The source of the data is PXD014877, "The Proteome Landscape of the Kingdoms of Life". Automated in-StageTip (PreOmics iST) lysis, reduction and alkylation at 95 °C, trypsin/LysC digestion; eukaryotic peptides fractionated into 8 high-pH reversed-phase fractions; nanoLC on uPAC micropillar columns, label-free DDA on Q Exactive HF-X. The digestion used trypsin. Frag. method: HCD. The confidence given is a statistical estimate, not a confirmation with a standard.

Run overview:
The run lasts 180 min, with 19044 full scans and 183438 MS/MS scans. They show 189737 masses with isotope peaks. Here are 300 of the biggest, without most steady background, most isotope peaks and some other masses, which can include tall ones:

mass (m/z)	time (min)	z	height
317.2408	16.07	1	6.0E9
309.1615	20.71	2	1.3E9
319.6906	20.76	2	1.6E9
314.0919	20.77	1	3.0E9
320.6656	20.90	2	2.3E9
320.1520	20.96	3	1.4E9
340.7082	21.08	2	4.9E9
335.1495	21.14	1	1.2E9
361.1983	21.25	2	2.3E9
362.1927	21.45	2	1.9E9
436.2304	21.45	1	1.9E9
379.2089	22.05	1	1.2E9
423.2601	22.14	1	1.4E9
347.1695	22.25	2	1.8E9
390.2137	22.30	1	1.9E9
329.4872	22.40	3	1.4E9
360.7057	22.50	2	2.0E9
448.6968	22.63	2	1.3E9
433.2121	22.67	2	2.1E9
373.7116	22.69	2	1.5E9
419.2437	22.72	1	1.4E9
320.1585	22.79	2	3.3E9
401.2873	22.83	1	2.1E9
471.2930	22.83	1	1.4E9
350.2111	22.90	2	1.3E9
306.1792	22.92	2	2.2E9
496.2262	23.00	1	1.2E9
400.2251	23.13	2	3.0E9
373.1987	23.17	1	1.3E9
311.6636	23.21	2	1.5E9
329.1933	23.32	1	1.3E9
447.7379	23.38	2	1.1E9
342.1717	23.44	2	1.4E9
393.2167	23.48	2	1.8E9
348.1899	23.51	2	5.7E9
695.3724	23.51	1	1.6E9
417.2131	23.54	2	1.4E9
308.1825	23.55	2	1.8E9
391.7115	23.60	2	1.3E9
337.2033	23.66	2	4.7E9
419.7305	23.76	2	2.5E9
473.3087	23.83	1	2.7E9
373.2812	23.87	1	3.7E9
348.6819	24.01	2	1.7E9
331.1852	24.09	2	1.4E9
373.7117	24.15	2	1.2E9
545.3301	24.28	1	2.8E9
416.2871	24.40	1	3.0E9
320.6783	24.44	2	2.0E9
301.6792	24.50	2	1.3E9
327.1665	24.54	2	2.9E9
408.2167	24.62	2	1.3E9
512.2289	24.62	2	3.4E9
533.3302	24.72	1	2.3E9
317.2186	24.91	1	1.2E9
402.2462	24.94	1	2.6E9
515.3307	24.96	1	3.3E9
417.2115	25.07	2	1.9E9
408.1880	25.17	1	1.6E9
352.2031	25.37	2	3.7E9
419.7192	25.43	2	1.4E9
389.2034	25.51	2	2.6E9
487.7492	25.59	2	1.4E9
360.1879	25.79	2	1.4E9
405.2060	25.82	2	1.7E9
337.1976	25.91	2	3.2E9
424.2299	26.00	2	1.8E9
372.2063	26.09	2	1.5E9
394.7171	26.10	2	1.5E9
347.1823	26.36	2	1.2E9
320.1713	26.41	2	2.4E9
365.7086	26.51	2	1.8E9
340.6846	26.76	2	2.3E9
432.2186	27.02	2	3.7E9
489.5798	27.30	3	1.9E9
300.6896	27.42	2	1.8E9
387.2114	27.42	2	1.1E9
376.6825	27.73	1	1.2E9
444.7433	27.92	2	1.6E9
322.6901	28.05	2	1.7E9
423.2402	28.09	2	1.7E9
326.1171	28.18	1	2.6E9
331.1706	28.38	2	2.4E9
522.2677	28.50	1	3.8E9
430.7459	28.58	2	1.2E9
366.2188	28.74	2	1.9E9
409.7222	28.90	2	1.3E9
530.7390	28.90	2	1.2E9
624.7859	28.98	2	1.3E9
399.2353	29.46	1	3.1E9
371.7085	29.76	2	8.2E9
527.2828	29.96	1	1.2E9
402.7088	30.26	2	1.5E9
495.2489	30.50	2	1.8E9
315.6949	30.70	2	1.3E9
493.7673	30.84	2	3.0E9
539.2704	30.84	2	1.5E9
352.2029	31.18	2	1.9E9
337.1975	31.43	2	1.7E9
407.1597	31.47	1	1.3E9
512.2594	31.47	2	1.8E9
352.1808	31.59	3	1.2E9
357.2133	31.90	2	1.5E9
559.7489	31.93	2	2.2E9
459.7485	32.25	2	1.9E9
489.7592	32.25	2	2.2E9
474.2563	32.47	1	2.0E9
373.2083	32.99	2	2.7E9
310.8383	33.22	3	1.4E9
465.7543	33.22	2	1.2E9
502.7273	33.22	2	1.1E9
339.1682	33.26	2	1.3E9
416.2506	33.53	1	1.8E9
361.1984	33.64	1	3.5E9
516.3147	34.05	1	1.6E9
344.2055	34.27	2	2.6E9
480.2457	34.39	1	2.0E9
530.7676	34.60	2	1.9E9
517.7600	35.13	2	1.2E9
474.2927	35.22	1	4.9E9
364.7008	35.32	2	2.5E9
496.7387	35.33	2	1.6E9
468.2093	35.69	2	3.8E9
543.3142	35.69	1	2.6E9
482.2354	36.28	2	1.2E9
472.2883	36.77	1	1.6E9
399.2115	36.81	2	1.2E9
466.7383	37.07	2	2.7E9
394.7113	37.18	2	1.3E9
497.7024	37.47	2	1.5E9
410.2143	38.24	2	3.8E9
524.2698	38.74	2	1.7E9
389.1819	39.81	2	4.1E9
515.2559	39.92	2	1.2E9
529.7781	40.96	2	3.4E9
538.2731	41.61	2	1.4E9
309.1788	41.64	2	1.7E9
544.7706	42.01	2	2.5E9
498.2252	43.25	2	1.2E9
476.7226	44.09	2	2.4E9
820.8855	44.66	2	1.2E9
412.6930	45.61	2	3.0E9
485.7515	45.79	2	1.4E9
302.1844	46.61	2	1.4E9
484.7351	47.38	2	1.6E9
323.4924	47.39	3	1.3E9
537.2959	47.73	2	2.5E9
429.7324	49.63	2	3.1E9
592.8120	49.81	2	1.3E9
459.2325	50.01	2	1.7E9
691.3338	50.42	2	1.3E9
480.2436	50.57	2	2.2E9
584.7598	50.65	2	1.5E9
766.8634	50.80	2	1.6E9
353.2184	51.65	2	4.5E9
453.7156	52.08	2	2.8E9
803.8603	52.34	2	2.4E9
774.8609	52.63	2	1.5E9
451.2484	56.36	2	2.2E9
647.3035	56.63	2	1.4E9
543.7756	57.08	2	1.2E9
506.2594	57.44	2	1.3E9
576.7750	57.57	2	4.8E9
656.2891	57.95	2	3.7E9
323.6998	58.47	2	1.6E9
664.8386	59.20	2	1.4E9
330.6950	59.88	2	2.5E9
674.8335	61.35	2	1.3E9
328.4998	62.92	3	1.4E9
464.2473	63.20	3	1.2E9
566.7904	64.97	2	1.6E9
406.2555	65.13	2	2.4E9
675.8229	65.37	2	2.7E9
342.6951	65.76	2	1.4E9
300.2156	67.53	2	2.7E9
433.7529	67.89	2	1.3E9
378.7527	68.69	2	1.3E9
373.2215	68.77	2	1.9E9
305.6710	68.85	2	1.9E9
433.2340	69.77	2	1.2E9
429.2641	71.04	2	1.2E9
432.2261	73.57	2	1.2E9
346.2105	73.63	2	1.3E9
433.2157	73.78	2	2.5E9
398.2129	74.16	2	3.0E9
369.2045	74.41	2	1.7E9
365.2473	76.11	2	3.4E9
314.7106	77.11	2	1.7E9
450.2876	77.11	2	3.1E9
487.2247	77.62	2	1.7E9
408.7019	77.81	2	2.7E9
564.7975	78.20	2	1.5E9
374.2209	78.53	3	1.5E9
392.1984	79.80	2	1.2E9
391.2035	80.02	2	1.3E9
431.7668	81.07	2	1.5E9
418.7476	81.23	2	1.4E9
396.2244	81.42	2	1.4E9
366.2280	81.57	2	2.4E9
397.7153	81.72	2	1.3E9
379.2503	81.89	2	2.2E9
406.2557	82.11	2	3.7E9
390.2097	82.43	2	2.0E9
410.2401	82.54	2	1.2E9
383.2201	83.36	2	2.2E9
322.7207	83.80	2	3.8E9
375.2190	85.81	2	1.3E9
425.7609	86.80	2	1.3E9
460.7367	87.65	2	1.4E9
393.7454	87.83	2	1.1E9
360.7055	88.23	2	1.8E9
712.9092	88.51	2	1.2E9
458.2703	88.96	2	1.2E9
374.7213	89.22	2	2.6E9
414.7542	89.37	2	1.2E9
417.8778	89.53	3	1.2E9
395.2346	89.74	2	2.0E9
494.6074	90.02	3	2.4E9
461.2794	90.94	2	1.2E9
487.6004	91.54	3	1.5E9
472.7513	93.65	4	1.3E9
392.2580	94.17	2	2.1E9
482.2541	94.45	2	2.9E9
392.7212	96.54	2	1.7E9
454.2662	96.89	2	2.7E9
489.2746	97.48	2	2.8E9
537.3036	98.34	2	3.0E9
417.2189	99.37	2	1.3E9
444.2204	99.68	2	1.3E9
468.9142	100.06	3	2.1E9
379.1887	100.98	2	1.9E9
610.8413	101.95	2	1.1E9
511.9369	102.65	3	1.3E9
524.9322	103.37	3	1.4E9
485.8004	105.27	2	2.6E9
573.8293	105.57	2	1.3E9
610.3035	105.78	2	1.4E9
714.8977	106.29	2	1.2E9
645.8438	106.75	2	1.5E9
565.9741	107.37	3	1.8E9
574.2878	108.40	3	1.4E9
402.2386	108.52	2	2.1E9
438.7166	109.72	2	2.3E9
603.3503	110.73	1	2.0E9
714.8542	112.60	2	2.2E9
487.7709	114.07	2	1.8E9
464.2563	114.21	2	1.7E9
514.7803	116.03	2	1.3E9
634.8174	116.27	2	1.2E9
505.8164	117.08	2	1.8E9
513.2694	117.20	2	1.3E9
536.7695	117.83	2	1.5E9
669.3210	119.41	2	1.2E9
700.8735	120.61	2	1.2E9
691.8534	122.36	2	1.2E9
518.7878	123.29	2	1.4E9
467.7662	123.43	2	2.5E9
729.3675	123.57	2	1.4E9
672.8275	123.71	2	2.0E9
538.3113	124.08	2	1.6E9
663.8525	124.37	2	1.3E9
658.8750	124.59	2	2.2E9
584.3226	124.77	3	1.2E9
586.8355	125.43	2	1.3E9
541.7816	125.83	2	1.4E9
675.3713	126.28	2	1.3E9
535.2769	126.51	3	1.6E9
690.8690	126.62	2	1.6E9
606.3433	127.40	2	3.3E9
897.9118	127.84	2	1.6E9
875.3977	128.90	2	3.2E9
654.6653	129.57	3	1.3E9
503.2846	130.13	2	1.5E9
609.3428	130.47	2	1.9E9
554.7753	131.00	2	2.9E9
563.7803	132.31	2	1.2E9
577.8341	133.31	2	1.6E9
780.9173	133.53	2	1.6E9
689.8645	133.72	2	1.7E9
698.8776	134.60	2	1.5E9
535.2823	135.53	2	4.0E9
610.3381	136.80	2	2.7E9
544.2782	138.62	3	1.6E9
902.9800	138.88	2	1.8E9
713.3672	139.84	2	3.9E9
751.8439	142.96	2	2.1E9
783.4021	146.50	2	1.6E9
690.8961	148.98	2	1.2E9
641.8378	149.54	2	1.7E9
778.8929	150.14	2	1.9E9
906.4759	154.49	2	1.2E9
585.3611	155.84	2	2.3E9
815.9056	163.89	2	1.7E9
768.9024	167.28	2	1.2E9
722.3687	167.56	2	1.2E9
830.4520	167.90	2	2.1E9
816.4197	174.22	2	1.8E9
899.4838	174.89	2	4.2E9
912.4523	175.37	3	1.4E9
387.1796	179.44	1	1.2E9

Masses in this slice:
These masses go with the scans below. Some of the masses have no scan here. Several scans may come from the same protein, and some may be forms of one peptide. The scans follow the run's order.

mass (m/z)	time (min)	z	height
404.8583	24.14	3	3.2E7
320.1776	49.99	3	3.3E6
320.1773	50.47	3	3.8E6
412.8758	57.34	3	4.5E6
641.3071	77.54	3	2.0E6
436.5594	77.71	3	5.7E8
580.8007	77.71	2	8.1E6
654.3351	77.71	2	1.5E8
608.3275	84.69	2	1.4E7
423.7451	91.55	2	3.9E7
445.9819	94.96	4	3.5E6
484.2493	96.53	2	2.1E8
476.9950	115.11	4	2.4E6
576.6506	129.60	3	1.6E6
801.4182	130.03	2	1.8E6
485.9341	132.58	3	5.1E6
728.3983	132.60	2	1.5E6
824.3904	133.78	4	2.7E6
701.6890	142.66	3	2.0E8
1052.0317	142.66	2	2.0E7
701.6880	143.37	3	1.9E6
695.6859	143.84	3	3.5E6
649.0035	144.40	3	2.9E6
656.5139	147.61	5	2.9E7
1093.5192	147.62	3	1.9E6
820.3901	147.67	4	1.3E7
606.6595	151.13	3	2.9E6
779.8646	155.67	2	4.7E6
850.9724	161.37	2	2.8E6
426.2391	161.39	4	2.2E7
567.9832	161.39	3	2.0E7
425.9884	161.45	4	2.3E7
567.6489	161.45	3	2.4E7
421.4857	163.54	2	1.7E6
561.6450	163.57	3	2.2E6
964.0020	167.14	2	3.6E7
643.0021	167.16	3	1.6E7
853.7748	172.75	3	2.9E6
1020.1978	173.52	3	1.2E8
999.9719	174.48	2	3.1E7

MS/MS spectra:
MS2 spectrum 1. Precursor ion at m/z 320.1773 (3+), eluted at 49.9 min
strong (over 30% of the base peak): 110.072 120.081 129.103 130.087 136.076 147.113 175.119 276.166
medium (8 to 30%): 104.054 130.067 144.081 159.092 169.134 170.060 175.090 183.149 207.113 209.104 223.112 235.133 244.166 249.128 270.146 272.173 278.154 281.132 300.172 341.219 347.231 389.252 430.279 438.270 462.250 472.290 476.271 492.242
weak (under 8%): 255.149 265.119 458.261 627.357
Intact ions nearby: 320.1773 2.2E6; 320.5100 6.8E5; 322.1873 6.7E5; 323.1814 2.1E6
Peak identities: imm Y (136.076) | imm H (110.072) | y1-H2O+ (129.103) | y1+ (147.113) | y1-NH3+ (130.087) | imm M (104.054) | a2+ (169.134) | y2+ (278.154) | y5++ (300.172) | b4++ (249.128)
Hits:
- PVYHAIMK (high, 98%)
Source protein: Activating signal cointegrator 1 complex subunit 3 (SNRNP200, A0A8V0Z655)

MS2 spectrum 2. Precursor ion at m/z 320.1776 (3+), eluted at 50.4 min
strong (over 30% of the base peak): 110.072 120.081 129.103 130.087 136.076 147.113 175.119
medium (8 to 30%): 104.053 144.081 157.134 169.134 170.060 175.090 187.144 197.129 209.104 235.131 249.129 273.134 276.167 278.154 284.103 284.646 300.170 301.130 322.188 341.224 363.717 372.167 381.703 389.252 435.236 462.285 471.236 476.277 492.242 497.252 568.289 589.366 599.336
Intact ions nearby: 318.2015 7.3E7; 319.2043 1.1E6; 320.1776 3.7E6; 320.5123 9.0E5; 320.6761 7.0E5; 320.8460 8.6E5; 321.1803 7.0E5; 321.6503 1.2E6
Same precursor as scan 1. The peaks in common include scan 1's b4++, y1+, y2+ and y5++.
Peak identities: imm H (110.072) | imm Y (136.076) | y1+ (147.113) | y1-H2O+ (129.103) | y1-NH3+ (130.087) | y2+ (278.154) | a2+ (169.134) | imm M (104.053) | int(YH) (301.130) | y5++ (300.170) | b5+ (568.289) | b4++ (249.129) | y6++ (381.703) | y5+ (599.336) | int(HA) (209.104) | b2+ (197.129) | int(YH-CO) (273.134) | b4+ (497.252) | b5++ (284.646) | int(HAI) (322.188) | int(YHA) (372.167) | int(VYHA) (471.236)
Hits:
- PVYHAIMK (high, 99%)
Source protein: Activating signal cointegrator 1 complex subunit 3 (SNRNP200, A0A8V0Z655)

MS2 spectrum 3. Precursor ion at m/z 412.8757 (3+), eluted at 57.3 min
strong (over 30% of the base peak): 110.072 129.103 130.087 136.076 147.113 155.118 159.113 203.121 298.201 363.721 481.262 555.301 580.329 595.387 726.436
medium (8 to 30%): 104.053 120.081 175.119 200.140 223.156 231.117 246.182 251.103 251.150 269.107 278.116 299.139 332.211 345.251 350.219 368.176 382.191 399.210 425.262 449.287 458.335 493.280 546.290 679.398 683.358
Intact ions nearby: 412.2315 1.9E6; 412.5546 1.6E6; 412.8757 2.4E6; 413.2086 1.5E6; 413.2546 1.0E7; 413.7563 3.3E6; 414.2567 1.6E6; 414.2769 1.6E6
Peak identities: imm Y (136.076) | imm H (110.072) | y5+ (555.301) | y1+ (175.119) | y3+ (399.210) | a2+ (299.139) | y6+ (683.358)
Hits:
- YYNLQGVSHR (medium, 75%)
- anything else (very low, 25%)
Source protein: Activating signal cointegrator 1 complex subunit 3 (SNRNP200, A0A8V0Z655), if the peptide is right

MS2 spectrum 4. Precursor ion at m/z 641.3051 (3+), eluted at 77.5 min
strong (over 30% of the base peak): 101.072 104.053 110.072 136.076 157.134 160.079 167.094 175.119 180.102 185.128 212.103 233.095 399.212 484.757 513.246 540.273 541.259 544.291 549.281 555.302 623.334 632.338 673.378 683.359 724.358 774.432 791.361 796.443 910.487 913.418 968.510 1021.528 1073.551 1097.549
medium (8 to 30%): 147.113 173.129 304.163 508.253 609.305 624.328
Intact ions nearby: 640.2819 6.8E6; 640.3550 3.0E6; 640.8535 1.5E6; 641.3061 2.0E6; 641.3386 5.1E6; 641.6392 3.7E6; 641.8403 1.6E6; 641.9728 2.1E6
Peak identities: imm Y (136.076) | y5+ (555.302) | y1+ (175.119) | y12++ (724.358) | y6+ (683.359) | imm Q (101.072) | imm M (104.053) | imm H (110.072) | y8+ (910.487) | y3+ (399.212) | b2+ (233.095) | y9+ (1073.551) | y7+ (796.443)
Hits:
- MTQNPNYYNLQGVSHR (high, 99%)
Source protein: Activating signal cointegrator 1 complex subunit 3 (SNRNP200, A0A8V0Z655)

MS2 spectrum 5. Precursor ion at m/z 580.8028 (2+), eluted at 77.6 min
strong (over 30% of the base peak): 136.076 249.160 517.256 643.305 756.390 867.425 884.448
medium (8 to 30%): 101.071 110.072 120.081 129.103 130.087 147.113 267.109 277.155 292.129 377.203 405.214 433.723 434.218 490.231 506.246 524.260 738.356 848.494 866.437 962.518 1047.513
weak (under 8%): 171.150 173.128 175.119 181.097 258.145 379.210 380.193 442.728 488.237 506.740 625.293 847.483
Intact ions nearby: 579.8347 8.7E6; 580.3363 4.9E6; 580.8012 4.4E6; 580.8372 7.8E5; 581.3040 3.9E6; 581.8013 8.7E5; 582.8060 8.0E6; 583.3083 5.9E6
Peak identities: imm Y (136.076) | a2+ (249.160) | y5+ (643.305) | y6+ (756.390) | y7+ (884.448) | y8++ (524.260) | imm Q (101.071) | y1+ (147.113) | b2+ (277.155) | b7-H2O++ (434.218) | b3+ (405.214) | y8+ (1047.513) | y3+ (377.203) | y1-NH3+ (130.087) | y7-H2O++ (433.723) | y1-H2O+ (129.103) | y4+ (506.246) | int(YQ) (292.129) | y7-H2O+ (866.437) | imm H (110.072) | int(HE) (267.109) | y4-H2O+ (488.237) | int(QLH) (379.210) | y5-H2O+ (625.293) | int(LHE) (380.193) | y2-H2O+ (258.145) | y7++ (442.728)
Hits:
- LYQLHETEK (high, 99%)
Source protein: Activating signal cointegrator 1 complex subunit 3 (SNRNP200, A0A8V0Z655)

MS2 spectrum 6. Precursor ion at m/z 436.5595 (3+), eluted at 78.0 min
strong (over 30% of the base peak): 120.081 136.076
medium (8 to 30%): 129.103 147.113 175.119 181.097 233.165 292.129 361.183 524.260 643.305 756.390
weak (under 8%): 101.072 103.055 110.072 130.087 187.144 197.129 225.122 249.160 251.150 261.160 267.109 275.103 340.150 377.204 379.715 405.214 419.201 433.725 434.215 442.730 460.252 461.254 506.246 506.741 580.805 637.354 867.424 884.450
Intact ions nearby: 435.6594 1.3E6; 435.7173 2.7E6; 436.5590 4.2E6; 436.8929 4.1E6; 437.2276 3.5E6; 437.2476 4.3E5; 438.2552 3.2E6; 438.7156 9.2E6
Relative to scan 5, the neutral mass is about 147.07 Da heavier. The two peak together, so the shorter may have broken off the longer in the ion source. Shared peaks include that scan's y1+, y3+, y4+, y5+, y6+, y7+, y7++ and y8++.
Peak identities: imm F (120.081) | imm Y (136.076) | a2+ (233.165) | y6+ (756.390) | y5+ (643.305) | y1-H2O+ (129.103) | int(YQ) (292.129) | y1+ (147.113) | y8++ (524.260) | imm H (110.072) | y1-NH3+ (130.087) | y7-NH3++ (434.215) | y7+ (884.450) | y7-NH3+ (867.424) | y4+ (506.246) | y3+ (377.204) | b2+ (261.160) | imm Q (101.072) | y7-H2O++ (433.725) | int(LYQ) (405.214) | y9++ (580.805) | int(HE) (267.109) | int(LH) (251.150) | y7++ (442.730)
Hits:
- FLYQLHETEK (high, 99%)
Source protein: Activating signal cointegrator 1 complex subunit 3 (SNRNP200, A0A8V0Z655)

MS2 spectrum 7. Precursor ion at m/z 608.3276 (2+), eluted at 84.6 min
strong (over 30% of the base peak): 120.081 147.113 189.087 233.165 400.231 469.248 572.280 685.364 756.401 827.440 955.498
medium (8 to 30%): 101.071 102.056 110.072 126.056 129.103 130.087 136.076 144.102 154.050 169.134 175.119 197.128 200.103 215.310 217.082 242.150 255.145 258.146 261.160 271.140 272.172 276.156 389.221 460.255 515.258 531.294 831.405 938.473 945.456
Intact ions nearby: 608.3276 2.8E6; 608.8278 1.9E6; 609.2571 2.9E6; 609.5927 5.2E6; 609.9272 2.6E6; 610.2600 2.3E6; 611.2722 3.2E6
Peak identities: y5+ (572.280) | a2+ (233.165) | y8+ (827.440) | y9+ (955.498) | imm F (120.081) | y7+ (756.401) | y6+ (685.364) | y9-H2O++ (469.248) | y3+ (400.231) | imm Q (101.071) | b3+ (389.221) | b2+ (261.160) | y9-NH3+ (938.473) | y2+ (272.172) | int(QA) (200.103) | b4+ (460.255) | y4+ (515.258) | int(QAA) (271.140) | int(IQ) (242.150) | y2-NH3+ (255.145) | y1+ (175.119) | b5+ (531.294)
Hits:
- FIQAALGDQPR (high, 99%)
Source protein: Activating signal cointegrator 1 complex subunit 3 (SNRNP200, A0A8V0Z655)

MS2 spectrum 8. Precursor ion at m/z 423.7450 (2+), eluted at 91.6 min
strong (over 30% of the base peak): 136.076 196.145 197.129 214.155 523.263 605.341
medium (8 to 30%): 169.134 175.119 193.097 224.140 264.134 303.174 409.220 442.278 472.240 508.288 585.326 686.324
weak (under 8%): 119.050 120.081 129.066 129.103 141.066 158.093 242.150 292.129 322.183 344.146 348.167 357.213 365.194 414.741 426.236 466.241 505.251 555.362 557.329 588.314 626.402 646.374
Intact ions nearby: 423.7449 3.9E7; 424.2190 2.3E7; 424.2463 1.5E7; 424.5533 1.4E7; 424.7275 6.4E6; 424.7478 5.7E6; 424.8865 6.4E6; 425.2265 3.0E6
Peak identities: y5+ (605.341) | a2+ (214.155) | int(PV) (197.129) | y5++ (303.174) | y3+ (409.220) | int(PV-CO) (169.134) | y1+ (175.119) | y4+ (508.288) | b2-H2O+ (224.140) | imm F (120.081) | b2+ (242.150) | y5-NH3+ (588.314) | y1-NH3+ (158.093) | prec-H2O++ (414.741)
Hits:
- QLPVSFR (high, 99%)
Source protein: Activating signal cointegrator 1 complex subunit 3 (SNRNP200, A0A8V0Z655) (or a close relative)

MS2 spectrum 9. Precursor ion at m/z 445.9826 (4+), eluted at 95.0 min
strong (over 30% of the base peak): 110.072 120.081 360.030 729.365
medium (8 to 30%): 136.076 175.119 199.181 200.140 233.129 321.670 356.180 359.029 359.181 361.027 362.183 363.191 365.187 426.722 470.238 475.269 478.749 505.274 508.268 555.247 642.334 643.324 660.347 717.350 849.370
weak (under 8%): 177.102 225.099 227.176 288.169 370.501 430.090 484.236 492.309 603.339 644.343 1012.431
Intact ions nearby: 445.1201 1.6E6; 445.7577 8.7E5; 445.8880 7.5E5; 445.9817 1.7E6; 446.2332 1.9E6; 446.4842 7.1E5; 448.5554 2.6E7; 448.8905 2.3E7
Peak identities: imm F (120.081) | imm H (110.072) | y6+ (729.365) | b3-H2O+ (362.183) | y4+ (505.274) | b6-H2O+ (660.347) | y6++ (365.187) | y1+ (175.119) | b4-H2O+ (475.269) | y5+ (642.334) | y8++ (478.749) | y6-H2O++ (356.180) | y5++ (321.670) | b8++ (470.238) | int(SH) (225.099)
Hits:
- ELHIQGFNISHTQTR (fairly high, 90%)
Source protein: Activating signal cointegrator 1 complex subunit 3 (SNRNP200, A0A8V0Z655)

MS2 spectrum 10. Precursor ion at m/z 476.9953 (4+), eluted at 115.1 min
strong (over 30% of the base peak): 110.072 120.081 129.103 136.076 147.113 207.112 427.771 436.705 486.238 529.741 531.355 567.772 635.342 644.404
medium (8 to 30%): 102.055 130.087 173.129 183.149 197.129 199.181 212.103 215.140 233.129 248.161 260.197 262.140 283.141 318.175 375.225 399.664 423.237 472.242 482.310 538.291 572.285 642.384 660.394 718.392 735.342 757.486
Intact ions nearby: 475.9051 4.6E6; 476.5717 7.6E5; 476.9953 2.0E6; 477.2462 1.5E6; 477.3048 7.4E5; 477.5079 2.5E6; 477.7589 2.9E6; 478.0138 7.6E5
Peak identities: imm Y (136.076) | imm F (120.081) | imm H (110.072) | b8++ (529.741) | y1+ (147.113) | y5+ (635.342) | y1-H2O+ (129.103) | imm E (102.055) | y3+ (375.225) | y1-NH3+ (130.087) | y5++ (318.175) | y2+ (262.140) | y4+ (538.291)
Hits:
- FLHC[Carbamidomethyl]AEK[Carbamidomethyl]DLVPYLDK (very low, 25%)
- FLH[Carbamidomethyl]C[Carbamidomethyl]AEKDLVPYLDK (very low, 10%)
- anything else (medium, 65%)
Source protein: Activating signal cointegrator 1 complex subunit 3 (SNRNP200, A0A8V0Z655), if the peptide is right

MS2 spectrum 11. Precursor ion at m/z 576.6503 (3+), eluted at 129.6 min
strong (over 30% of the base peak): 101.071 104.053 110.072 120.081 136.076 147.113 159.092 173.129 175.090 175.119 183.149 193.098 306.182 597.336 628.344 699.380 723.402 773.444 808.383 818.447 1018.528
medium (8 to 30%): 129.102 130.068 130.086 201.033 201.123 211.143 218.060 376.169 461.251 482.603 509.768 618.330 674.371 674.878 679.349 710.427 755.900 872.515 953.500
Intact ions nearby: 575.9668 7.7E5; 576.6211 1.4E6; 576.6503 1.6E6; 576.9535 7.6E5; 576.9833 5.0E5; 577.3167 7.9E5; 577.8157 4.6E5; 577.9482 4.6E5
Peak identities: y9+ (1018.528) | y7+ (808.383) | imm M (104.053) | y1+ (147.113) | b5+ (597.336) | imm Q (101.071) | y1-H2O+ (129.102) | y1-NH3+ (130.086) | b6+ (710.427) | y6+ (679.349) | y9++ (509.768)
Hits:
- LLNQQLPIESQMVSK (fairly high, 90%)
Source protein: Activating signal cointegrator 1 complex subunit 3 (SNRNP200, A0A8V0Z655)

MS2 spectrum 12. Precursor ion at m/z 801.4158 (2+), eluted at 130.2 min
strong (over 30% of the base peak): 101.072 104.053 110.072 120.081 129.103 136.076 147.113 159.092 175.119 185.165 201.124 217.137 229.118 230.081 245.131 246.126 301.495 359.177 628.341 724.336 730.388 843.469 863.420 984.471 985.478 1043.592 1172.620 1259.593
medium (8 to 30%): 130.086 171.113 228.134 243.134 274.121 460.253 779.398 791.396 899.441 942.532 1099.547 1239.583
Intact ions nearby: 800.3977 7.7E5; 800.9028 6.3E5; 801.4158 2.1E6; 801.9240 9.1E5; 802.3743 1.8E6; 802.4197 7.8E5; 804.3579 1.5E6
Peak identities: y8+ (843.469) | y7+ (730.388) | a2+ (217.137) | y10+ (1043.592) | y1-H2O+ (129.103) | y2-NH3+ (201.124) | b3+ (359.177) | y1+ (147.113) | imm M (104.053) | b2+ (245.131) | imm Q (101.072) | y11+ (1172.620) | y4+ (460.253) | y9+ (942.532) | y1-NH3+ (130.086)
Hits:
- MLNAETVLGNVQNAK (high, 99%)
Source protein: Activating signal cointegrator 1 complex subunit 3 (SNRNP200, A0A8V0Z655)

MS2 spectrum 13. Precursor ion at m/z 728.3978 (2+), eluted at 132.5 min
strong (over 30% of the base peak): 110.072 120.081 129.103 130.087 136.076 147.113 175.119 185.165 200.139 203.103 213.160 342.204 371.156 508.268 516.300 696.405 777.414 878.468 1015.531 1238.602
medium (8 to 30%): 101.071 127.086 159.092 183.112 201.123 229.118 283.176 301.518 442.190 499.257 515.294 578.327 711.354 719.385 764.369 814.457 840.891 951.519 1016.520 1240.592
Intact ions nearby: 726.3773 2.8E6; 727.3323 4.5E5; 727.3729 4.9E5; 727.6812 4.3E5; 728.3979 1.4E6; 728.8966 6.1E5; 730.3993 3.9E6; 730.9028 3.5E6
Peak identities: imm H (110.072) | y1-H2O+ (129.103) | y9+ (1015.531) | b3+ (342.204) | y1+ (147.113) | y8+ (878.468) | y9++ (508.268) | y1-NH3+ (130.087) | y7+ (777.414) | a2+ (201.123) | y9-H2O++ (499.257) | prec-H2O++ (719.385) | b2+ (229.118) | b5+ (578.327)
Hits:
- LDLVHTAALM[Oxidation]LDK (high, 99%)
Source protein: Activating signal cointegrator 1 complex subunit 3 (SNRNP200, A0A8V0Z655)

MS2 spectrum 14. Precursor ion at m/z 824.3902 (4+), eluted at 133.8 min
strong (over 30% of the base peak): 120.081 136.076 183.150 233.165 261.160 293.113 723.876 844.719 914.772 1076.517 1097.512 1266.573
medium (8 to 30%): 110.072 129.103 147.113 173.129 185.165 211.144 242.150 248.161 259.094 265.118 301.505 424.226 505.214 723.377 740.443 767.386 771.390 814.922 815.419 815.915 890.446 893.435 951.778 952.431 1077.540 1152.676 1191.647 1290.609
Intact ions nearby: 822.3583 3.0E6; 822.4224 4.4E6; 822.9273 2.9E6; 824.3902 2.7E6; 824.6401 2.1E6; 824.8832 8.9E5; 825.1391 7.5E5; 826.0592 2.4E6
Peak identities: a2+ (233.165) | y21+++ (844.719) | imm F (120.081) | b2+ (261.160) | imm Y (136.076) | y21++ (1266.573) | y23+++ (914.772) | int(PL-CO) (183.150) | int(YE) (293.113) | y1+ (147.113) | int(PL) (211.144) | b3+ (424.226) | int(YE-CO) (265.118) | y2+ (248.161) | imm H (110.072) | y1-H2O+ (129.103)
Hits:
- FLYEPLPVESHLDHC[Carbamidomethyl]M[Oxidation]HDHFNAEIVTK (low, 60%)
- anything else (low, 40%)
Source protein: Activating signal cointegrator 1 complex subunit 3 (SNRNP200, A0A8V0Z655), if the peptide is right

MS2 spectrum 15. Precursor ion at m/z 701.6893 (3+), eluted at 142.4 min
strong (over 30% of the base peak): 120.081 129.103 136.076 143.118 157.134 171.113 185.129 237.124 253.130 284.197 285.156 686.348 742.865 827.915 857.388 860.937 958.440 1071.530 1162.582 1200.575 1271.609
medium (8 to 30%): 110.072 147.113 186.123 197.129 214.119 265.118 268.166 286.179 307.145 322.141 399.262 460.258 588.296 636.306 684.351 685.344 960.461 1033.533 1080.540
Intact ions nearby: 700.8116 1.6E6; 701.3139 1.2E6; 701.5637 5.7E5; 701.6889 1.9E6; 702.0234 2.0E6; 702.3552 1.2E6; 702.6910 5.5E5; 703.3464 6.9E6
Peak identities: b2+ (185.129) | imm Y (136.076) | a2+ (157.134) | int(TY-CO) (237.124) | y11+ (1271.609) | y8+ (958.440) | y1-H2O+ (129.103) | y9+ (1071.530) | y15++ (827.915) | int(GIN) (285.156) | int(GI) (171.113) | y7+ (857.388) | y10+ (1200.575) | int(GI-CO) (143.118) | y13++ (742.865) | y5+ (685.344) | int(TYG) (322.141) | b3+ (286.179) | b3-H2O+ (268.166) | imm H (110.072) | y1+ (147.113) | y2+ (307.145) | y11++ (636.306) | int(TY) (265.118) | int(NV-CO) (186.123) | int(NV) (214.119)
Hits:
- LATYGINVAELTGDHQLC[Carbamidomethyl]K (high, 99%)
Source protein: Activating signal cointegrator 1 complex subunit 3 (SNRNP200, A0A8V0Z655)

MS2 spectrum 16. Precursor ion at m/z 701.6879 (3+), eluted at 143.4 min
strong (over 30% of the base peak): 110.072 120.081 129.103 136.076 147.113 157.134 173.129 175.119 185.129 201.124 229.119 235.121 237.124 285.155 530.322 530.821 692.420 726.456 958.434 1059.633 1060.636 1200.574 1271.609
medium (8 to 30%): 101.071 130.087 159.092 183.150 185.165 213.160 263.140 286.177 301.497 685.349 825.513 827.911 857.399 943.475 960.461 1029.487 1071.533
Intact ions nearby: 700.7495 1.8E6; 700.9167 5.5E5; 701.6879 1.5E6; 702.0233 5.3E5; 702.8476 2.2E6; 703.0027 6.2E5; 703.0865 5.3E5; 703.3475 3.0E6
The same precursor as scan 15. Shared peaks include scan 15's b3+, y1+, y5+, y7+, y9+, y10+, y11+ and y15++.
Peak identities: imm Y (136.076) | b2+ (185.129) | a2+ (157.134) | y11+ (1271.609) | y1+ (147.113) | imm H (110.072) | y1-H2O+ (129.103) | int(GIN) (285.155) | y10+ (1200.574) | y7+ (857.399) | imm Q (101.071) | y15++ (827.911) | y5+ (685.349) | y9+ (1071.533) | y1-NH3+ (130.087) | b3+ (286.177)
Hits:
- LATYGINVAELTGDHQLC[Carbamidomethyl]K (high, 99%)
Source protein: Activating signal cointegrator 1 complex subunit 3 (SNRNP200, A0A8V0Z655)

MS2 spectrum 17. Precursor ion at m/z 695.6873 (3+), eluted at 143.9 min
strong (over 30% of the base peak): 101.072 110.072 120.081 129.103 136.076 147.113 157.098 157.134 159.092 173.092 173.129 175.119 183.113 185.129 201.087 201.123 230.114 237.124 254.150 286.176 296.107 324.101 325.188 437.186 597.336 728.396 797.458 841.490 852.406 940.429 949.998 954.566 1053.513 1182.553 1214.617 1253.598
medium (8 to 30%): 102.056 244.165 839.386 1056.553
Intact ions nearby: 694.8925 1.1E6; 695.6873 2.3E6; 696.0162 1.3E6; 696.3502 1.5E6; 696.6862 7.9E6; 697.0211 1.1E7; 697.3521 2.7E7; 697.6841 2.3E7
Peak identities: imm Y (136.076) | b2+ (185.129) | y11+ (1253.598) | a2+ (157.134) | imm H (110.072) | y8+ (940.429) | imm Q (101.072) | y1+ (147.113) | y9+ (1053.513) | y1-H2O+ (129.103) | y10+ (1182.553) | b3+ (286.176) | y7+ (839.386) | imm E (102.056)
Hits:
- LATYGINVAELTGD[Dehydrated]HQLC[Carbamidomethyl]K (very low, 35%)
- anything else (medium, 65%)
Source protein: Activating signal cointegrator 1 complex subunit 3 (SNRNP200, A0A8V0Z655), if the peptide is right

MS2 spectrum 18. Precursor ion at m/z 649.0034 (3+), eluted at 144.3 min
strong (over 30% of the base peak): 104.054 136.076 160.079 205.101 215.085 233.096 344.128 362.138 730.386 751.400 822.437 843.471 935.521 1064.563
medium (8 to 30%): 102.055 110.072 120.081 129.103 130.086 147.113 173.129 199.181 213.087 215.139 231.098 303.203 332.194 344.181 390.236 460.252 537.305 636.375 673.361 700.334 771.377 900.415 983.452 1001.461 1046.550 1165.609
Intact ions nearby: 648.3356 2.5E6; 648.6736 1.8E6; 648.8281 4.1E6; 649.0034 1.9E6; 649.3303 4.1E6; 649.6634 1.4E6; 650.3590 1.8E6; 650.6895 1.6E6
Peak identities: y7+ (730.386) | imm M (104.054) | y8+ (843.471) | b9-H2O+ (983.452) | y1+ (147.113) | imm E (102.055) | y1-H2O+ (129.103) | y4+ (460.252) | y3+ (332.194) | b7+ (771.377) | b8+ (900.415) | b9+ (1001.461) | y6+ (673.361) | y1-NH3+ (130.086) | b6+ (700.334)
Hits:
- LPDM[Oxidation]LNAETVLGNVQNAK isolated at M+2 (high, 99%)
Source protein: Activating signal cointegrator 1 complex subunit 3 (SNRNP200, A0A8V0Z655)

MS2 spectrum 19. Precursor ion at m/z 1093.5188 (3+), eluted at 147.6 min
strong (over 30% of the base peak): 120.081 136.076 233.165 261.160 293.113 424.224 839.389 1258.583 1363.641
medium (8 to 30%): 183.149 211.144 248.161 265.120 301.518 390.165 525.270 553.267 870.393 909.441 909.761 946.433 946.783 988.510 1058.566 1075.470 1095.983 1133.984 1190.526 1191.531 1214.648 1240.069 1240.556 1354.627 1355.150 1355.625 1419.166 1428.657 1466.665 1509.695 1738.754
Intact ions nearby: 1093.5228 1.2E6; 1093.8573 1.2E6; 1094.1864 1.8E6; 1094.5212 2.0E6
Peak identities: y23++ (1363.641) | b2+ (261.160) | y21++ (1258.583) | a2+ (233.165) | imm F (120.081) | int(YE) (293.113) | imm Y (136.076) | b3+ (424.224) | y23-NH3++ (1355.150) | y9+ (1058.566) | b4+ (553.267) | y25++ (1509.695) | int(PL-CO) (183.149) | y2+ (248.161) | y24-H2O++ (1419.166) | y18++ (1095.983) | int(YE-CO) (265.120) | a4+ (525.270) | int(YEP) (390.165) | int(PL) (211.144) | b24++ (1466.665) | y23-H2O++ (1354.627)
Hits:
- FLYEPLPVESHLDHC[Carbamidomethyl]MHDHFNAEIVTK (fairly high, 90%)
Source protein: Activating signal cointegrator 1 complex subunit 3 (SNRNP200, A0A8V0Z655)

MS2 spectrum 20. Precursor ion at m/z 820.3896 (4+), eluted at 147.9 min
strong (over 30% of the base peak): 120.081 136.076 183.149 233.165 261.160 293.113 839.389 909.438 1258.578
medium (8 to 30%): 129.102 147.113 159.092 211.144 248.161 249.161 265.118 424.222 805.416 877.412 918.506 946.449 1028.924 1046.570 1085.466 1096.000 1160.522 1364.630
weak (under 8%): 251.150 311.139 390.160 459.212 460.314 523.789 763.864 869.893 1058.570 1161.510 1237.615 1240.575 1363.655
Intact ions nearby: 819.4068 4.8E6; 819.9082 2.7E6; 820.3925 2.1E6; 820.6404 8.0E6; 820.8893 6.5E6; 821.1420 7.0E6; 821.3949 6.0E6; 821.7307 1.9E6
The same neutral mass as scan 19, in a different charge state and at about the same time. Shared peaks include scan 19's b2+, b3+, y2+, y9+, y18++, y21++ and y23++.
Peak identities: a2+ (233.165) | y21+++ (839.389) | imm F (120.081) | b2+ (261.160) | imm Y (136.076) | y23+++ (909.438) | y21++ (1258.578) | int(PL-CO) (183.149) | int(YE) (293.113) | int(YE-CO) (265.118) | int(PL) (211.144) | y2+ (248.161) | b3+ (424.222) | y1+ (147.113) | y18++ (1096.000) | y19++ (1160.522) | y1-H2O+ (129.102) | y9+ (1058.570) | y14++ (869.893) | y4+ (460.314) | int(HL) (251.150) | y23++ (1363.655)
Hits:
- FLYEPLPVESHLDHC[Carbamidomethyl]MHDHFNAEIVTK (fairly high, 90%)
Source protein: Activating signal cointegrator 1 complex subunit 3 (SNRNP200, A0A8V0Z655)

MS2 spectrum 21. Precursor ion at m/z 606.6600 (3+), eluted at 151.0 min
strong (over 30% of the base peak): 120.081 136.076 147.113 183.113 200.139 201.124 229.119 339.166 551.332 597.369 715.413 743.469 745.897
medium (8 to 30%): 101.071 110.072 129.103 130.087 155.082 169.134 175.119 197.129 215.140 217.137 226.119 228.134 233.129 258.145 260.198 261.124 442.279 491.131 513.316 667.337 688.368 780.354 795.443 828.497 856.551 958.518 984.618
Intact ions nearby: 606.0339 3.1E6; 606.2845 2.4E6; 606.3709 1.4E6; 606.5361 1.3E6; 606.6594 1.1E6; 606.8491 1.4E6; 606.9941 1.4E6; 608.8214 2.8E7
Peak identities: a2+ (201.124) | b2+ (229.119) | y12++ (745.897) | imm Y (136.076) | y1+ (147.113) | y2+ (260.198) | y1-H2O+ (129.103) | y1-NH3+ (130.087) | y11-H2O++ (688.368)
Hits:
- DLVPYLDK[Carbamidomethyl]LNDNTLK (very low, 30%)
- anything else (medium, 70%)
Source protein: Activating signal cointegrator 1 complex subunit 3 (SNRNP200, A0A8V0Z655), if the peptide is right

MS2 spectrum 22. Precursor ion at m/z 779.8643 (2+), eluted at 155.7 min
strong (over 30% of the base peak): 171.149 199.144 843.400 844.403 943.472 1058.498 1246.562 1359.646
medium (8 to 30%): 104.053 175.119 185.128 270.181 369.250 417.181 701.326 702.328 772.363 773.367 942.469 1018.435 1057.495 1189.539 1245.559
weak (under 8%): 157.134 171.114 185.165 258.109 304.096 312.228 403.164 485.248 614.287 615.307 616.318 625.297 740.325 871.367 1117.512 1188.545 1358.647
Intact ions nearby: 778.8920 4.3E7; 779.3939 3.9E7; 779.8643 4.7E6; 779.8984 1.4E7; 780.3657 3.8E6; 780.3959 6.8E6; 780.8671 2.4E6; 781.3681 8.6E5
Peak identities: y9+ (1245.559) | y7+ (1018.435) | imm M (104.053) | b2+ (185.128) | a2+ (157.134) | y9-H2O++ (614.287) | y6+ (871.367) | y8+ (1117.512) | y4+ (625.297) | y5+ (740.325)
Hits:
- LAEQVFMDWYEK (fairly high, 90%)
Source protein: Activating signal cointegrator 1 complex subunit 3 (SNRNP200, A0A8V0Z655)

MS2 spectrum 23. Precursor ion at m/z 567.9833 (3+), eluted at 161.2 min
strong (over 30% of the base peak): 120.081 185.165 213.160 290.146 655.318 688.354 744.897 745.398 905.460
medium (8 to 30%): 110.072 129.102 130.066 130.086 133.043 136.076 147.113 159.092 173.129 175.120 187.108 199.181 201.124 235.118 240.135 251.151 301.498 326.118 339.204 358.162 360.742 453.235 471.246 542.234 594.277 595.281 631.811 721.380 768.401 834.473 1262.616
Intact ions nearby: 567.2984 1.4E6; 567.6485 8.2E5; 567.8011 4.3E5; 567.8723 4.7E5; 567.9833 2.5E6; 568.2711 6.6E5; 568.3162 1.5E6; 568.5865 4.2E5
Peak identities: a2+ (185.165) | b2+ (213.160) | y2+ (290.146) | y12++ 13C (745.398) | y12++ (744.897) | y7+ (905.460) | y5+ (655.318) | y11++ (688.354) | y6+ (768.401) | y10++ (631.811) | imm H (110.072) | y1+ (175.120) | y4+ (542.234) | y7++ (453.235) | int(ILDE) (471.246) | int(LDE) (358.162) | int(IH) (251.151) | y10+ (1262.616)
Hits:
- LVILDEIHLLHDDR isolated at M+1 (high, 99%)
Source protein: Activating signal cointegrator 1 complex subunit 3 (SNRNP200, A0A8V0Z655)

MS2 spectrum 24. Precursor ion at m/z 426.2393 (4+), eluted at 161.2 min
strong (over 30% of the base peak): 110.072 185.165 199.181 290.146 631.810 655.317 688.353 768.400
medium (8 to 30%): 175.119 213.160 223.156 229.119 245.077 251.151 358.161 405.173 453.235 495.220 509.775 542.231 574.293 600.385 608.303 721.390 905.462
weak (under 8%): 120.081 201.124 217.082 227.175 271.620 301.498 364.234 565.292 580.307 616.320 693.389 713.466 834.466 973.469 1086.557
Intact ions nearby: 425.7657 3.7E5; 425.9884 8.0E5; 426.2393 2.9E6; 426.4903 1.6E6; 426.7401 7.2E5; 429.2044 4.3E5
Peak identities: a2+ (185.165) | y10++ (631.810) | y2+ (290.146) | imm H (110.072) | int(IL-CO) (199.181) | y5+ (655.317) | y6+ (768.400) | y11++ (688.353) | y7++ (453.235) | b2+ (213.160) | y1+ (175.119) | y7+ (905.462) | y4+ (542.231) | int(IH) (251.151) | int(DEIH) (495.220) | int(IH-CO) (223.156) | int(LDE) (358.161) | y8++ (509.775) | int(DE) (245.077) | y3+ (405.173) | int(LD) (229.119) | y9++ (574.293) | int(IL) (227.175) | int(IHL) (364.234) | int(LD-CO) (201.124) | y9-H2O++ (565.292) | y4++ (271.620) | int(DE-CO) (217.082)
Hits:
- LVILDEIHLLHDDR isolated at M+1 (medium, 70%)
- LIVLDEIHLLHDDR isolated at M+1 (very low, 30%)
Source protein: Activating signal cointegrator 1 complex subunit 3 (SNRNP200, A0A8V0Z655), if the peptide is right

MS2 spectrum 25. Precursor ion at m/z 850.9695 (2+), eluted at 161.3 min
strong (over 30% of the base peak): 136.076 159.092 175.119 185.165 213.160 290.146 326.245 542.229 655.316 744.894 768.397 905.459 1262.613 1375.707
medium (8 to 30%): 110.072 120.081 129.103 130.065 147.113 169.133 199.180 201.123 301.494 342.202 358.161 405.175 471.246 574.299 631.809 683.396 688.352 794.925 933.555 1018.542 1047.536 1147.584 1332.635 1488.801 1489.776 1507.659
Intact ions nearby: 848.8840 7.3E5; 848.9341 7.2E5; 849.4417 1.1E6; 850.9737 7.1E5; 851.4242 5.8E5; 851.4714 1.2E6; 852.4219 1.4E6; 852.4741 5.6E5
Peak identities: b2+ (213.160) | y7+ (905.459) | y2+ (290.146) | a2+ (185.165) | y10+ (1262.613) | y5+ (655.316) | y12++ (744.894) | y1+ (175.119) | y6+ (768.397) | b3+ (326.245) | y4+ (542.229) | y11+ (1375.707) | y11++ (688.352) | y8+ (1018.542) | imm H (110.072) | y9+ (1147.584) | y3+ (405.175) | int(LDE) (358.161) | int(ILDE) (471.246) | b6+ (683.396) | y10++ (631.809) | int(ILD) (342.202) | y9++ (574.299)
Hits:
- LVILDEIHLLHDDR (high, 99%)
Source protein: Activating signal cointegrator 1 complex subunit 3 (SNRNP200, A0A8V0Z655)

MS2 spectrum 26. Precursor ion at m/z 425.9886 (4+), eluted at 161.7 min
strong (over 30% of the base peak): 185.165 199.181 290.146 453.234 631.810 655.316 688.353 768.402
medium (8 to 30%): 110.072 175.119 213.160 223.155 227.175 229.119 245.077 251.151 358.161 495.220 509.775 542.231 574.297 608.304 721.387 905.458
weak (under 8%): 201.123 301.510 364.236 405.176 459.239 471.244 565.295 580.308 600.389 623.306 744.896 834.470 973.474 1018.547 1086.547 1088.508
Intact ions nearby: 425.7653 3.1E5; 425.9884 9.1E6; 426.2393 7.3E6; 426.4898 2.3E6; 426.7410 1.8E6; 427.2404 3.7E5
Peak identities: int(IV-CO) (185.165) | y10++ (631.810) | y2+ (290.146) | y5+ (655.316) | y11++ (688.353) | y6+ (768.402) | y7++ (453.234) | a2+ (199.181) | int(IV) (213.160) | imm H (110.072) | y7+ (905.458) | y1+ (175.119) | y4+ (542.231) | y8++ (509.775) | int(DEIH) (495.220) | int(LDE) (358.161) | int(IH) (251.151) | y9++ (574.297) | int(IH-CO) (223.155) | b2+ (227.175) | int(LD) (229.119) | int(DE) (245.077) | y3+ (405.176) | y9-H2O++ (565.295) | int(LD-CO) (201.123) | int(IHL) (364.236) | int(LDEI) (471.244) | y11+++ (459.239) | y8+ (1018.547)
Hits:
- LIVLDEIHLLHDDR (low, 55%)
- LVILDEIHLLHDDR (very low, 35%)

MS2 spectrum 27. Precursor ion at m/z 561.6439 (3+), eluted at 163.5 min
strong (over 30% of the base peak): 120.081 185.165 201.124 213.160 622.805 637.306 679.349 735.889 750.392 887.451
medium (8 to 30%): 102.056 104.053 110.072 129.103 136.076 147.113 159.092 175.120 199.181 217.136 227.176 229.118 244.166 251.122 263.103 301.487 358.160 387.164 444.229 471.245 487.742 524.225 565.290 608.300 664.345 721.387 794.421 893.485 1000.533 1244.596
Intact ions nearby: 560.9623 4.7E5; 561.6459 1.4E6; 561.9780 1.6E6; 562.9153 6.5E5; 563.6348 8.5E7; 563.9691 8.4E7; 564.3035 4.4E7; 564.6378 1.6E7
Peak identities: a2+ (185.165) | b2+ (213.160) | y12++ (735.889) | y5+ (637.306) | y11++ (679.349) | y7+ (887.451) | int(LD-CO) (201.124) | y10++ (622.805) | y6+ (750.392) | y1+ (175.120) | int(LD) (229.118) | y4+ (524.225) | y7++ (444.229) | imm H (110.072) | int(IL-CO) (199.181) | int(LDE) (358.160) | int(ILDE) (471.245) | y9++ (565.290) | y10+ (1244.596) | y8+ (1000.533) | imm E (102.056) | y3+ (387.164) | int(IL) (227.176)
Hits:
- LVILDEIHLLHDD[Dehydrated]R (low, 45%)
- LVILDEIHLLHD[Dehydrated]DR (low, 45%)
Source protein: Activating signal cointegrator 1 complex subunit 3 (SNRNP200, A0A8V0Z655)

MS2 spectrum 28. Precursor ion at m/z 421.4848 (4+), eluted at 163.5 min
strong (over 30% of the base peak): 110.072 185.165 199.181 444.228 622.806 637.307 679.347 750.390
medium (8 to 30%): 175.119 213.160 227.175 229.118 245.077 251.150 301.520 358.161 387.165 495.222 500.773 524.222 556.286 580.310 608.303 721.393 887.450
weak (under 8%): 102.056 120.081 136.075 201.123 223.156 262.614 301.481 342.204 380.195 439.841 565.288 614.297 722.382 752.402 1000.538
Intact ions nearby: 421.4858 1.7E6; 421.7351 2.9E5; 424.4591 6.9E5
Peak identities: a2+ (185.165) | y10++ (622.806) | y5+ (637.307) | y7++ (444.228) | int(IL-CO) (199.181) | y6+ (750.390) | y11++ (679.347) | imm H (110.072) | y7+ (887.450) | y4+ (524.222) | b2+ (213.160) | y1+ (175.119) | int(IH) (251.150) | int(LDE) (358.161) | y8++ (500.773) | int(DEIH) (495.222) | int(DE) (245.077) | int(LD) (229.118) | y9-H2O++ (556.286) | int(IL) (227.175) | y3+ (387.165) | y9++ (565.288) | int(IH-CO) (223.156) | int(LD-CO) (201.123) | imm E (102.056) | y10-NH3++ (614.297) | y4++ (262.614) | y8+ (1000.538) | int(EIH) (380.195) | int(ILD) (342.204)
Hits:
- LVILDEIHLLHD[Dehydrated]DR (low, 45%)
- LVILDEIHLLHDD[Dehydrated]R (low, 45%)
Source protein: Activating signal cointegrator 1 complex subunit 3 (SNRNP200, A0A8V0Z655)

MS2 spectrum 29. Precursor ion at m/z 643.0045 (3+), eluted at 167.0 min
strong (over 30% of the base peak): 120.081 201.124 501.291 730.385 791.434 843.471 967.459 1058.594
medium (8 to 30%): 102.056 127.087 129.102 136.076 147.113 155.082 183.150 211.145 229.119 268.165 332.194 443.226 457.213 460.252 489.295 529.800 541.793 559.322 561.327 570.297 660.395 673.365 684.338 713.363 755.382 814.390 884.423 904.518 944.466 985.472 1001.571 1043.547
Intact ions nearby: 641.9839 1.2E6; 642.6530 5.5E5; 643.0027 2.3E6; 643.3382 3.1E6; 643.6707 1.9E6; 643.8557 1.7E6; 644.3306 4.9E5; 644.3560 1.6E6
Relative to scan 12, this peptide measures about 325.17 Da heavier. Shared peaks include that scan's y1+, y4+, y7+ and y8+. Shifted by that mass: scan 12's b2+ to 570.297 (b5+ here), b3+ to 684.338 (b6+ here).
Peak identities: y7+ (730.385) | y2-NH3+ (201.124) | y8+ (843.471) | b9-H2O+ (967.459) | a2+ (183.150) | y4+ (460.252) | y1+ (147.113) | y3+ (332.194) | y6+ (673.365) | imm E (102.056) | b2+ (211.145) | b8+ (884.423) | b9+ (985.472) | b6+ (684.338) | y1-H2O+ (129.102) | b7+ (755.382) | b4+ (457.213) | y4-NH3+ (443.226) | y5+ (559.322) | b5+ (570.297) | y7-NH3+ (713.363)
Hits:
- LPDMLNAETVLGNVQNAK (high, 99%)
Source protein: Activating signal cointegrator 1 complex subunit 3 (SNRNP200, A0A8V0Z655)

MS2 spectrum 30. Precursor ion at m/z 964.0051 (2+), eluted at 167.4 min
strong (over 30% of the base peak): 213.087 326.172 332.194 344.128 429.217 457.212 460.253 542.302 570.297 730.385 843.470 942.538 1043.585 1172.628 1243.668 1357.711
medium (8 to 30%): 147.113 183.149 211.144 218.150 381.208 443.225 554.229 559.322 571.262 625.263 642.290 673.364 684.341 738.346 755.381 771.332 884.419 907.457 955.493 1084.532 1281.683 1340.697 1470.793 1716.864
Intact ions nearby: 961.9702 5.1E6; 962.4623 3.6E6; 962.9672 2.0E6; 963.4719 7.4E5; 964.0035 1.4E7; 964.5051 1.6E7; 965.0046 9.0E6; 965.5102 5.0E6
Same neutral mass as scan 29, in a different charge state and at about the same time. Recurring here: that scan's b8+, y1+, y3+, y4+, y5+, y6+, y7+ and y8+.
Peak identities: y7+ (730.385) | b4+ (457.212) | y8+ (843.470) | y13+ (1357.711) | y10+ (1043.585) | y11+ (1172.628) | b3+ (326.172) | y12+ (1243.668) | int(PDM) (344.128) | y9+ (942.538) | a4+ (429.217) | a5+ (542.302) | y4+ (460.253) | int(PD) (213.087) | b5+ (570.297) | y3+ (332.194) | y14+ (1470.793) | prec-NH3++ (955.493) | y17++ (907.457) | b6+ (684.341) | y5+ (559.322) | b7+ (755.381) | b10+ (1084.532) | b8+ (884.419) | a2+ (183.149) | y4-NH3+ (443.225) | y6+ (673.364) | y2+ (218.150) | int(PDMLNA) (642.290) | y1+ (147.113) | y16+ (1716.864) | b7-NH3+ (738.346) | b2+ (211.144)
Hits:
- LPDMLNAETVLGNVQNAK (high, 99%)
Source protein: Activating signal cointegrator 1 complex subunit 3 (SNRNP200, A0A8V0Z655)

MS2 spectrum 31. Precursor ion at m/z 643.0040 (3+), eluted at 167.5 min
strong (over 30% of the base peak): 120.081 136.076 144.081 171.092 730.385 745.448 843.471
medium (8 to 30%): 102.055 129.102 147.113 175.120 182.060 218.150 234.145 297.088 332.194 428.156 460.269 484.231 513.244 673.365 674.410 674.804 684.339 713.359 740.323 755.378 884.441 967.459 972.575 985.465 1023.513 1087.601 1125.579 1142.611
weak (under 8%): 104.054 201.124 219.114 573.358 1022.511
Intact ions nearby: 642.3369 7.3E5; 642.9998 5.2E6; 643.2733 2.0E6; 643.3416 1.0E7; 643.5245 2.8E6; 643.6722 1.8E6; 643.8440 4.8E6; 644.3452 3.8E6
Same precursor as scan 29. Recurring here: scan 29's b6+, b7+, b9+, y1+, y3+, y6+, y7+ and y8+.
Peak identities: y7+ (730.385) | y8+ (843.471) | b9-H2O+ (967.459) | y1+ (147.113) | y6+ (673.365) | y1-H2O+ (129.102) | y3+ (332.194) | imm E (102.055) | b7+ (755.378) | y2+ (218.150) | b9+ (985.465) | b6+ (684.339) | y7-NH3+ (713.359) | y2-NH3+ (201.124) | imm M (104.054)
Hits:
- LPDMLNAETVLGNVQNAK (high, 99%)
Source protein: Activating signal cointegrator 1 complex subunit 3 (SNRNP200, A0A8V0Z655)

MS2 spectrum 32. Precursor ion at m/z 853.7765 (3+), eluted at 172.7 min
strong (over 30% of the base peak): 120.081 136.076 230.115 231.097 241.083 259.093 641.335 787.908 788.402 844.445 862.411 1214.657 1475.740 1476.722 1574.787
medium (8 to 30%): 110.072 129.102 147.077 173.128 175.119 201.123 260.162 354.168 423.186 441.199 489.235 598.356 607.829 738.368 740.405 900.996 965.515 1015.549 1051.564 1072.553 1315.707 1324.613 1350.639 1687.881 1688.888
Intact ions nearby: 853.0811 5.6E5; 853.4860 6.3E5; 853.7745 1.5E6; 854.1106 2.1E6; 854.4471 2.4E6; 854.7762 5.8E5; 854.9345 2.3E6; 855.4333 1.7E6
Peak identities: b2+ (259.093) | y9+ (1214.657) | y11+ (1475.740) | y13++ (844.445) | y12+ (1574.787) | y12++ 13C (788.402) | a2+ (231.097) | y12++ (787.908) | b2-H2O+ (241.083) | int(TQ) (230.115) | y14++ (900.996) | y1+ (175.119) | y11++ (738.368) | y13+ 13C (1688.888) | int(IS) (201.123) | y10+ (1315.707) | y16++ (1015.549) | int(IS-CO) (173.128) | b4-H2O+ (441.199) | y9++ (607.829) | b3-H2O+ (354.168) | y13+ (1687.881)
Hits:
- EEISATQIIVC[Carbamidomethyl]TPEK[Carbamidomethyl]WDIITR (very low, 30%)
- anything else (medium, 70%)
Source protein: Activating signal cointegrator 1 complex subunit 3 (SNRNP200, A0A8V0Z655), if the peptide is right

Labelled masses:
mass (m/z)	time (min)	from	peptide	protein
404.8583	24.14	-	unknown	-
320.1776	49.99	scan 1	PVYHAIMK	SNRNP200
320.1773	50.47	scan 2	PVYHAIMK	SNRNP200
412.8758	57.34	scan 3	YYNLQGVSHR (uncertain)	SNRNP200, if the peptide is right
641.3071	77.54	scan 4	MTQNPNYYNLQGVSHR	SNRNP200
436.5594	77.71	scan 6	FLYQLHETEK	SNRNP200
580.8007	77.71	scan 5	LYQLHETEK	SNRNP200
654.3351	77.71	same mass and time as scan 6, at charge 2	FLYQLHETEK	SNRNP200
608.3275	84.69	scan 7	FIQAALGDQPR	SNRNP200
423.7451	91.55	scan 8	QLPVSFR	SNRNP200 (or a close relative)
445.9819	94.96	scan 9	ELHIQGFNISHTQTR	SNRNP200
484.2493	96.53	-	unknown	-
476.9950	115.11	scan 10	FLHC[Carbamidomethyl]AEK[Carbamidomethyl]DLVPYLDK (only a guess)	SNRNP200, if the peptide is right
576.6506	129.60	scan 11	LLNQQLPIESQMVSK	SNRNP200
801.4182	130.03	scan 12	MLNAETVLGNVQNAK	SNRNP200
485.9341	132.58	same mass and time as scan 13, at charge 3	LDLVHTAALM[Oxidation]LDK	SNRNP200
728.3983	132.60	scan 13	LDLVHTAALM[Oxidation]LDK	SNRNP200
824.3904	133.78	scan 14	FLYEPLPVESHLDHC[Carbamidomethyl]M[Oxidation]HDHFNAEIVTK (uncertain)	SNRNP200, if the peptide is right
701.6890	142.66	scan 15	LATYGINVAELTGDHQLC[Carbamidomethyl]K	SNRNP200
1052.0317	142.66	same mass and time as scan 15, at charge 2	LATYGINVAELTGDHQLC[Carbamidomethyl]K	SNRNP200
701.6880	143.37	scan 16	LATYGINVAELTGDHQLC[Carbamidomethyl]K	SNRNP200
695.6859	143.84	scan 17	LATYGINVAELTGD[Dehydrated]HQLC[Carbamidomethyl]K (only a guess)	SNRNP200, if the peptide is right
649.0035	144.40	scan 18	LPDM[Oxidation]LNAETVLGNVQNAK isolated at M+2	SNRNP200
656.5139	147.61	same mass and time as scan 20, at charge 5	FLYEPLPVESHLDHC[Carbamidomethyl]MHDHFNAEIVTK	SNRNP200
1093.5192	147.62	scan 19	FLYEPLPVESHLDHC[Carbamidomethyl]MHDHFNAEIVTK	SNRNP200
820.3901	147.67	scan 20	FLYEPLPVESHLDHC[Carbamidomethyl]MHDHFNAEIVTK	SNRNP200
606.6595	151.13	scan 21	DLVPYLDK[Carbamidomethyl]LNDNTLK (only a guess)	SNRNP200, if the peptide is right
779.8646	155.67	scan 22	LAEQVFMDWYEK	SNRNP200
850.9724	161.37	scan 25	LVILDEIHLLHDDR	SNRNP200
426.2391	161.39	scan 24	LVILDEIHLLHDDR isolated at M+1 (uncertain)	SNRNP200, if the peptide is right
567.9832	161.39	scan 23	LVILDEIHLLHDDR isolated at M+1	SNRNP200
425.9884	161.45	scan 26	LIVLDEIHLLHDDR (uncertain)	-
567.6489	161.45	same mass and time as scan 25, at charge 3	LVILDEIHLLHDDR	SNRNP200
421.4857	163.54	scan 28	LVILDEIHLLHD[Dehydrated]DR (site uncertain)	SNRNP200
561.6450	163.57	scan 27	LVILDEIHLLHDD[Dehydrated]R (site uncertain)	SNRNP200
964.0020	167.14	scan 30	LPDMLNAETVLGNVQNAK	SNRNP200
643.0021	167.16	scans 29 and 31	LPDMLNAETVLGNVQNAK	SNRNP200
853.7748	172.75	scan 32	EEISATQIIVC[Carbamidomethyl]TPEK[Carbamidomethyl]WDIITR (only a guess)	SNRNP200, if the peptide is right
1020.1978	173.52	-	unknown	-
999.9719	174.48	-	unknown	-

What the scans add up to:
- Scans 1, 2, 4, 5, 6, 7, 8, 9, 11, 12, 13, 15, 16, 18, 19, 20, 22, 23, 25, 27, 28, 29, 30 and 31: 15 peptides of Activating signal cointegrator 1 complex subunit 3 (SNRNP200, A0A8V0Z655). These scans cover residues 119-129, 359-368, 559-577, 611-624, 882-914, 954-966, 1281-1287, 1385-1396, 1524-1538, 1545-1552, 1717-1743 and 1764-1779 of its 2109 residues. 1 of the peptides could also come from a close relative. Scans 3, 10, 14, 17, 21, 24 and 32 may belong here too.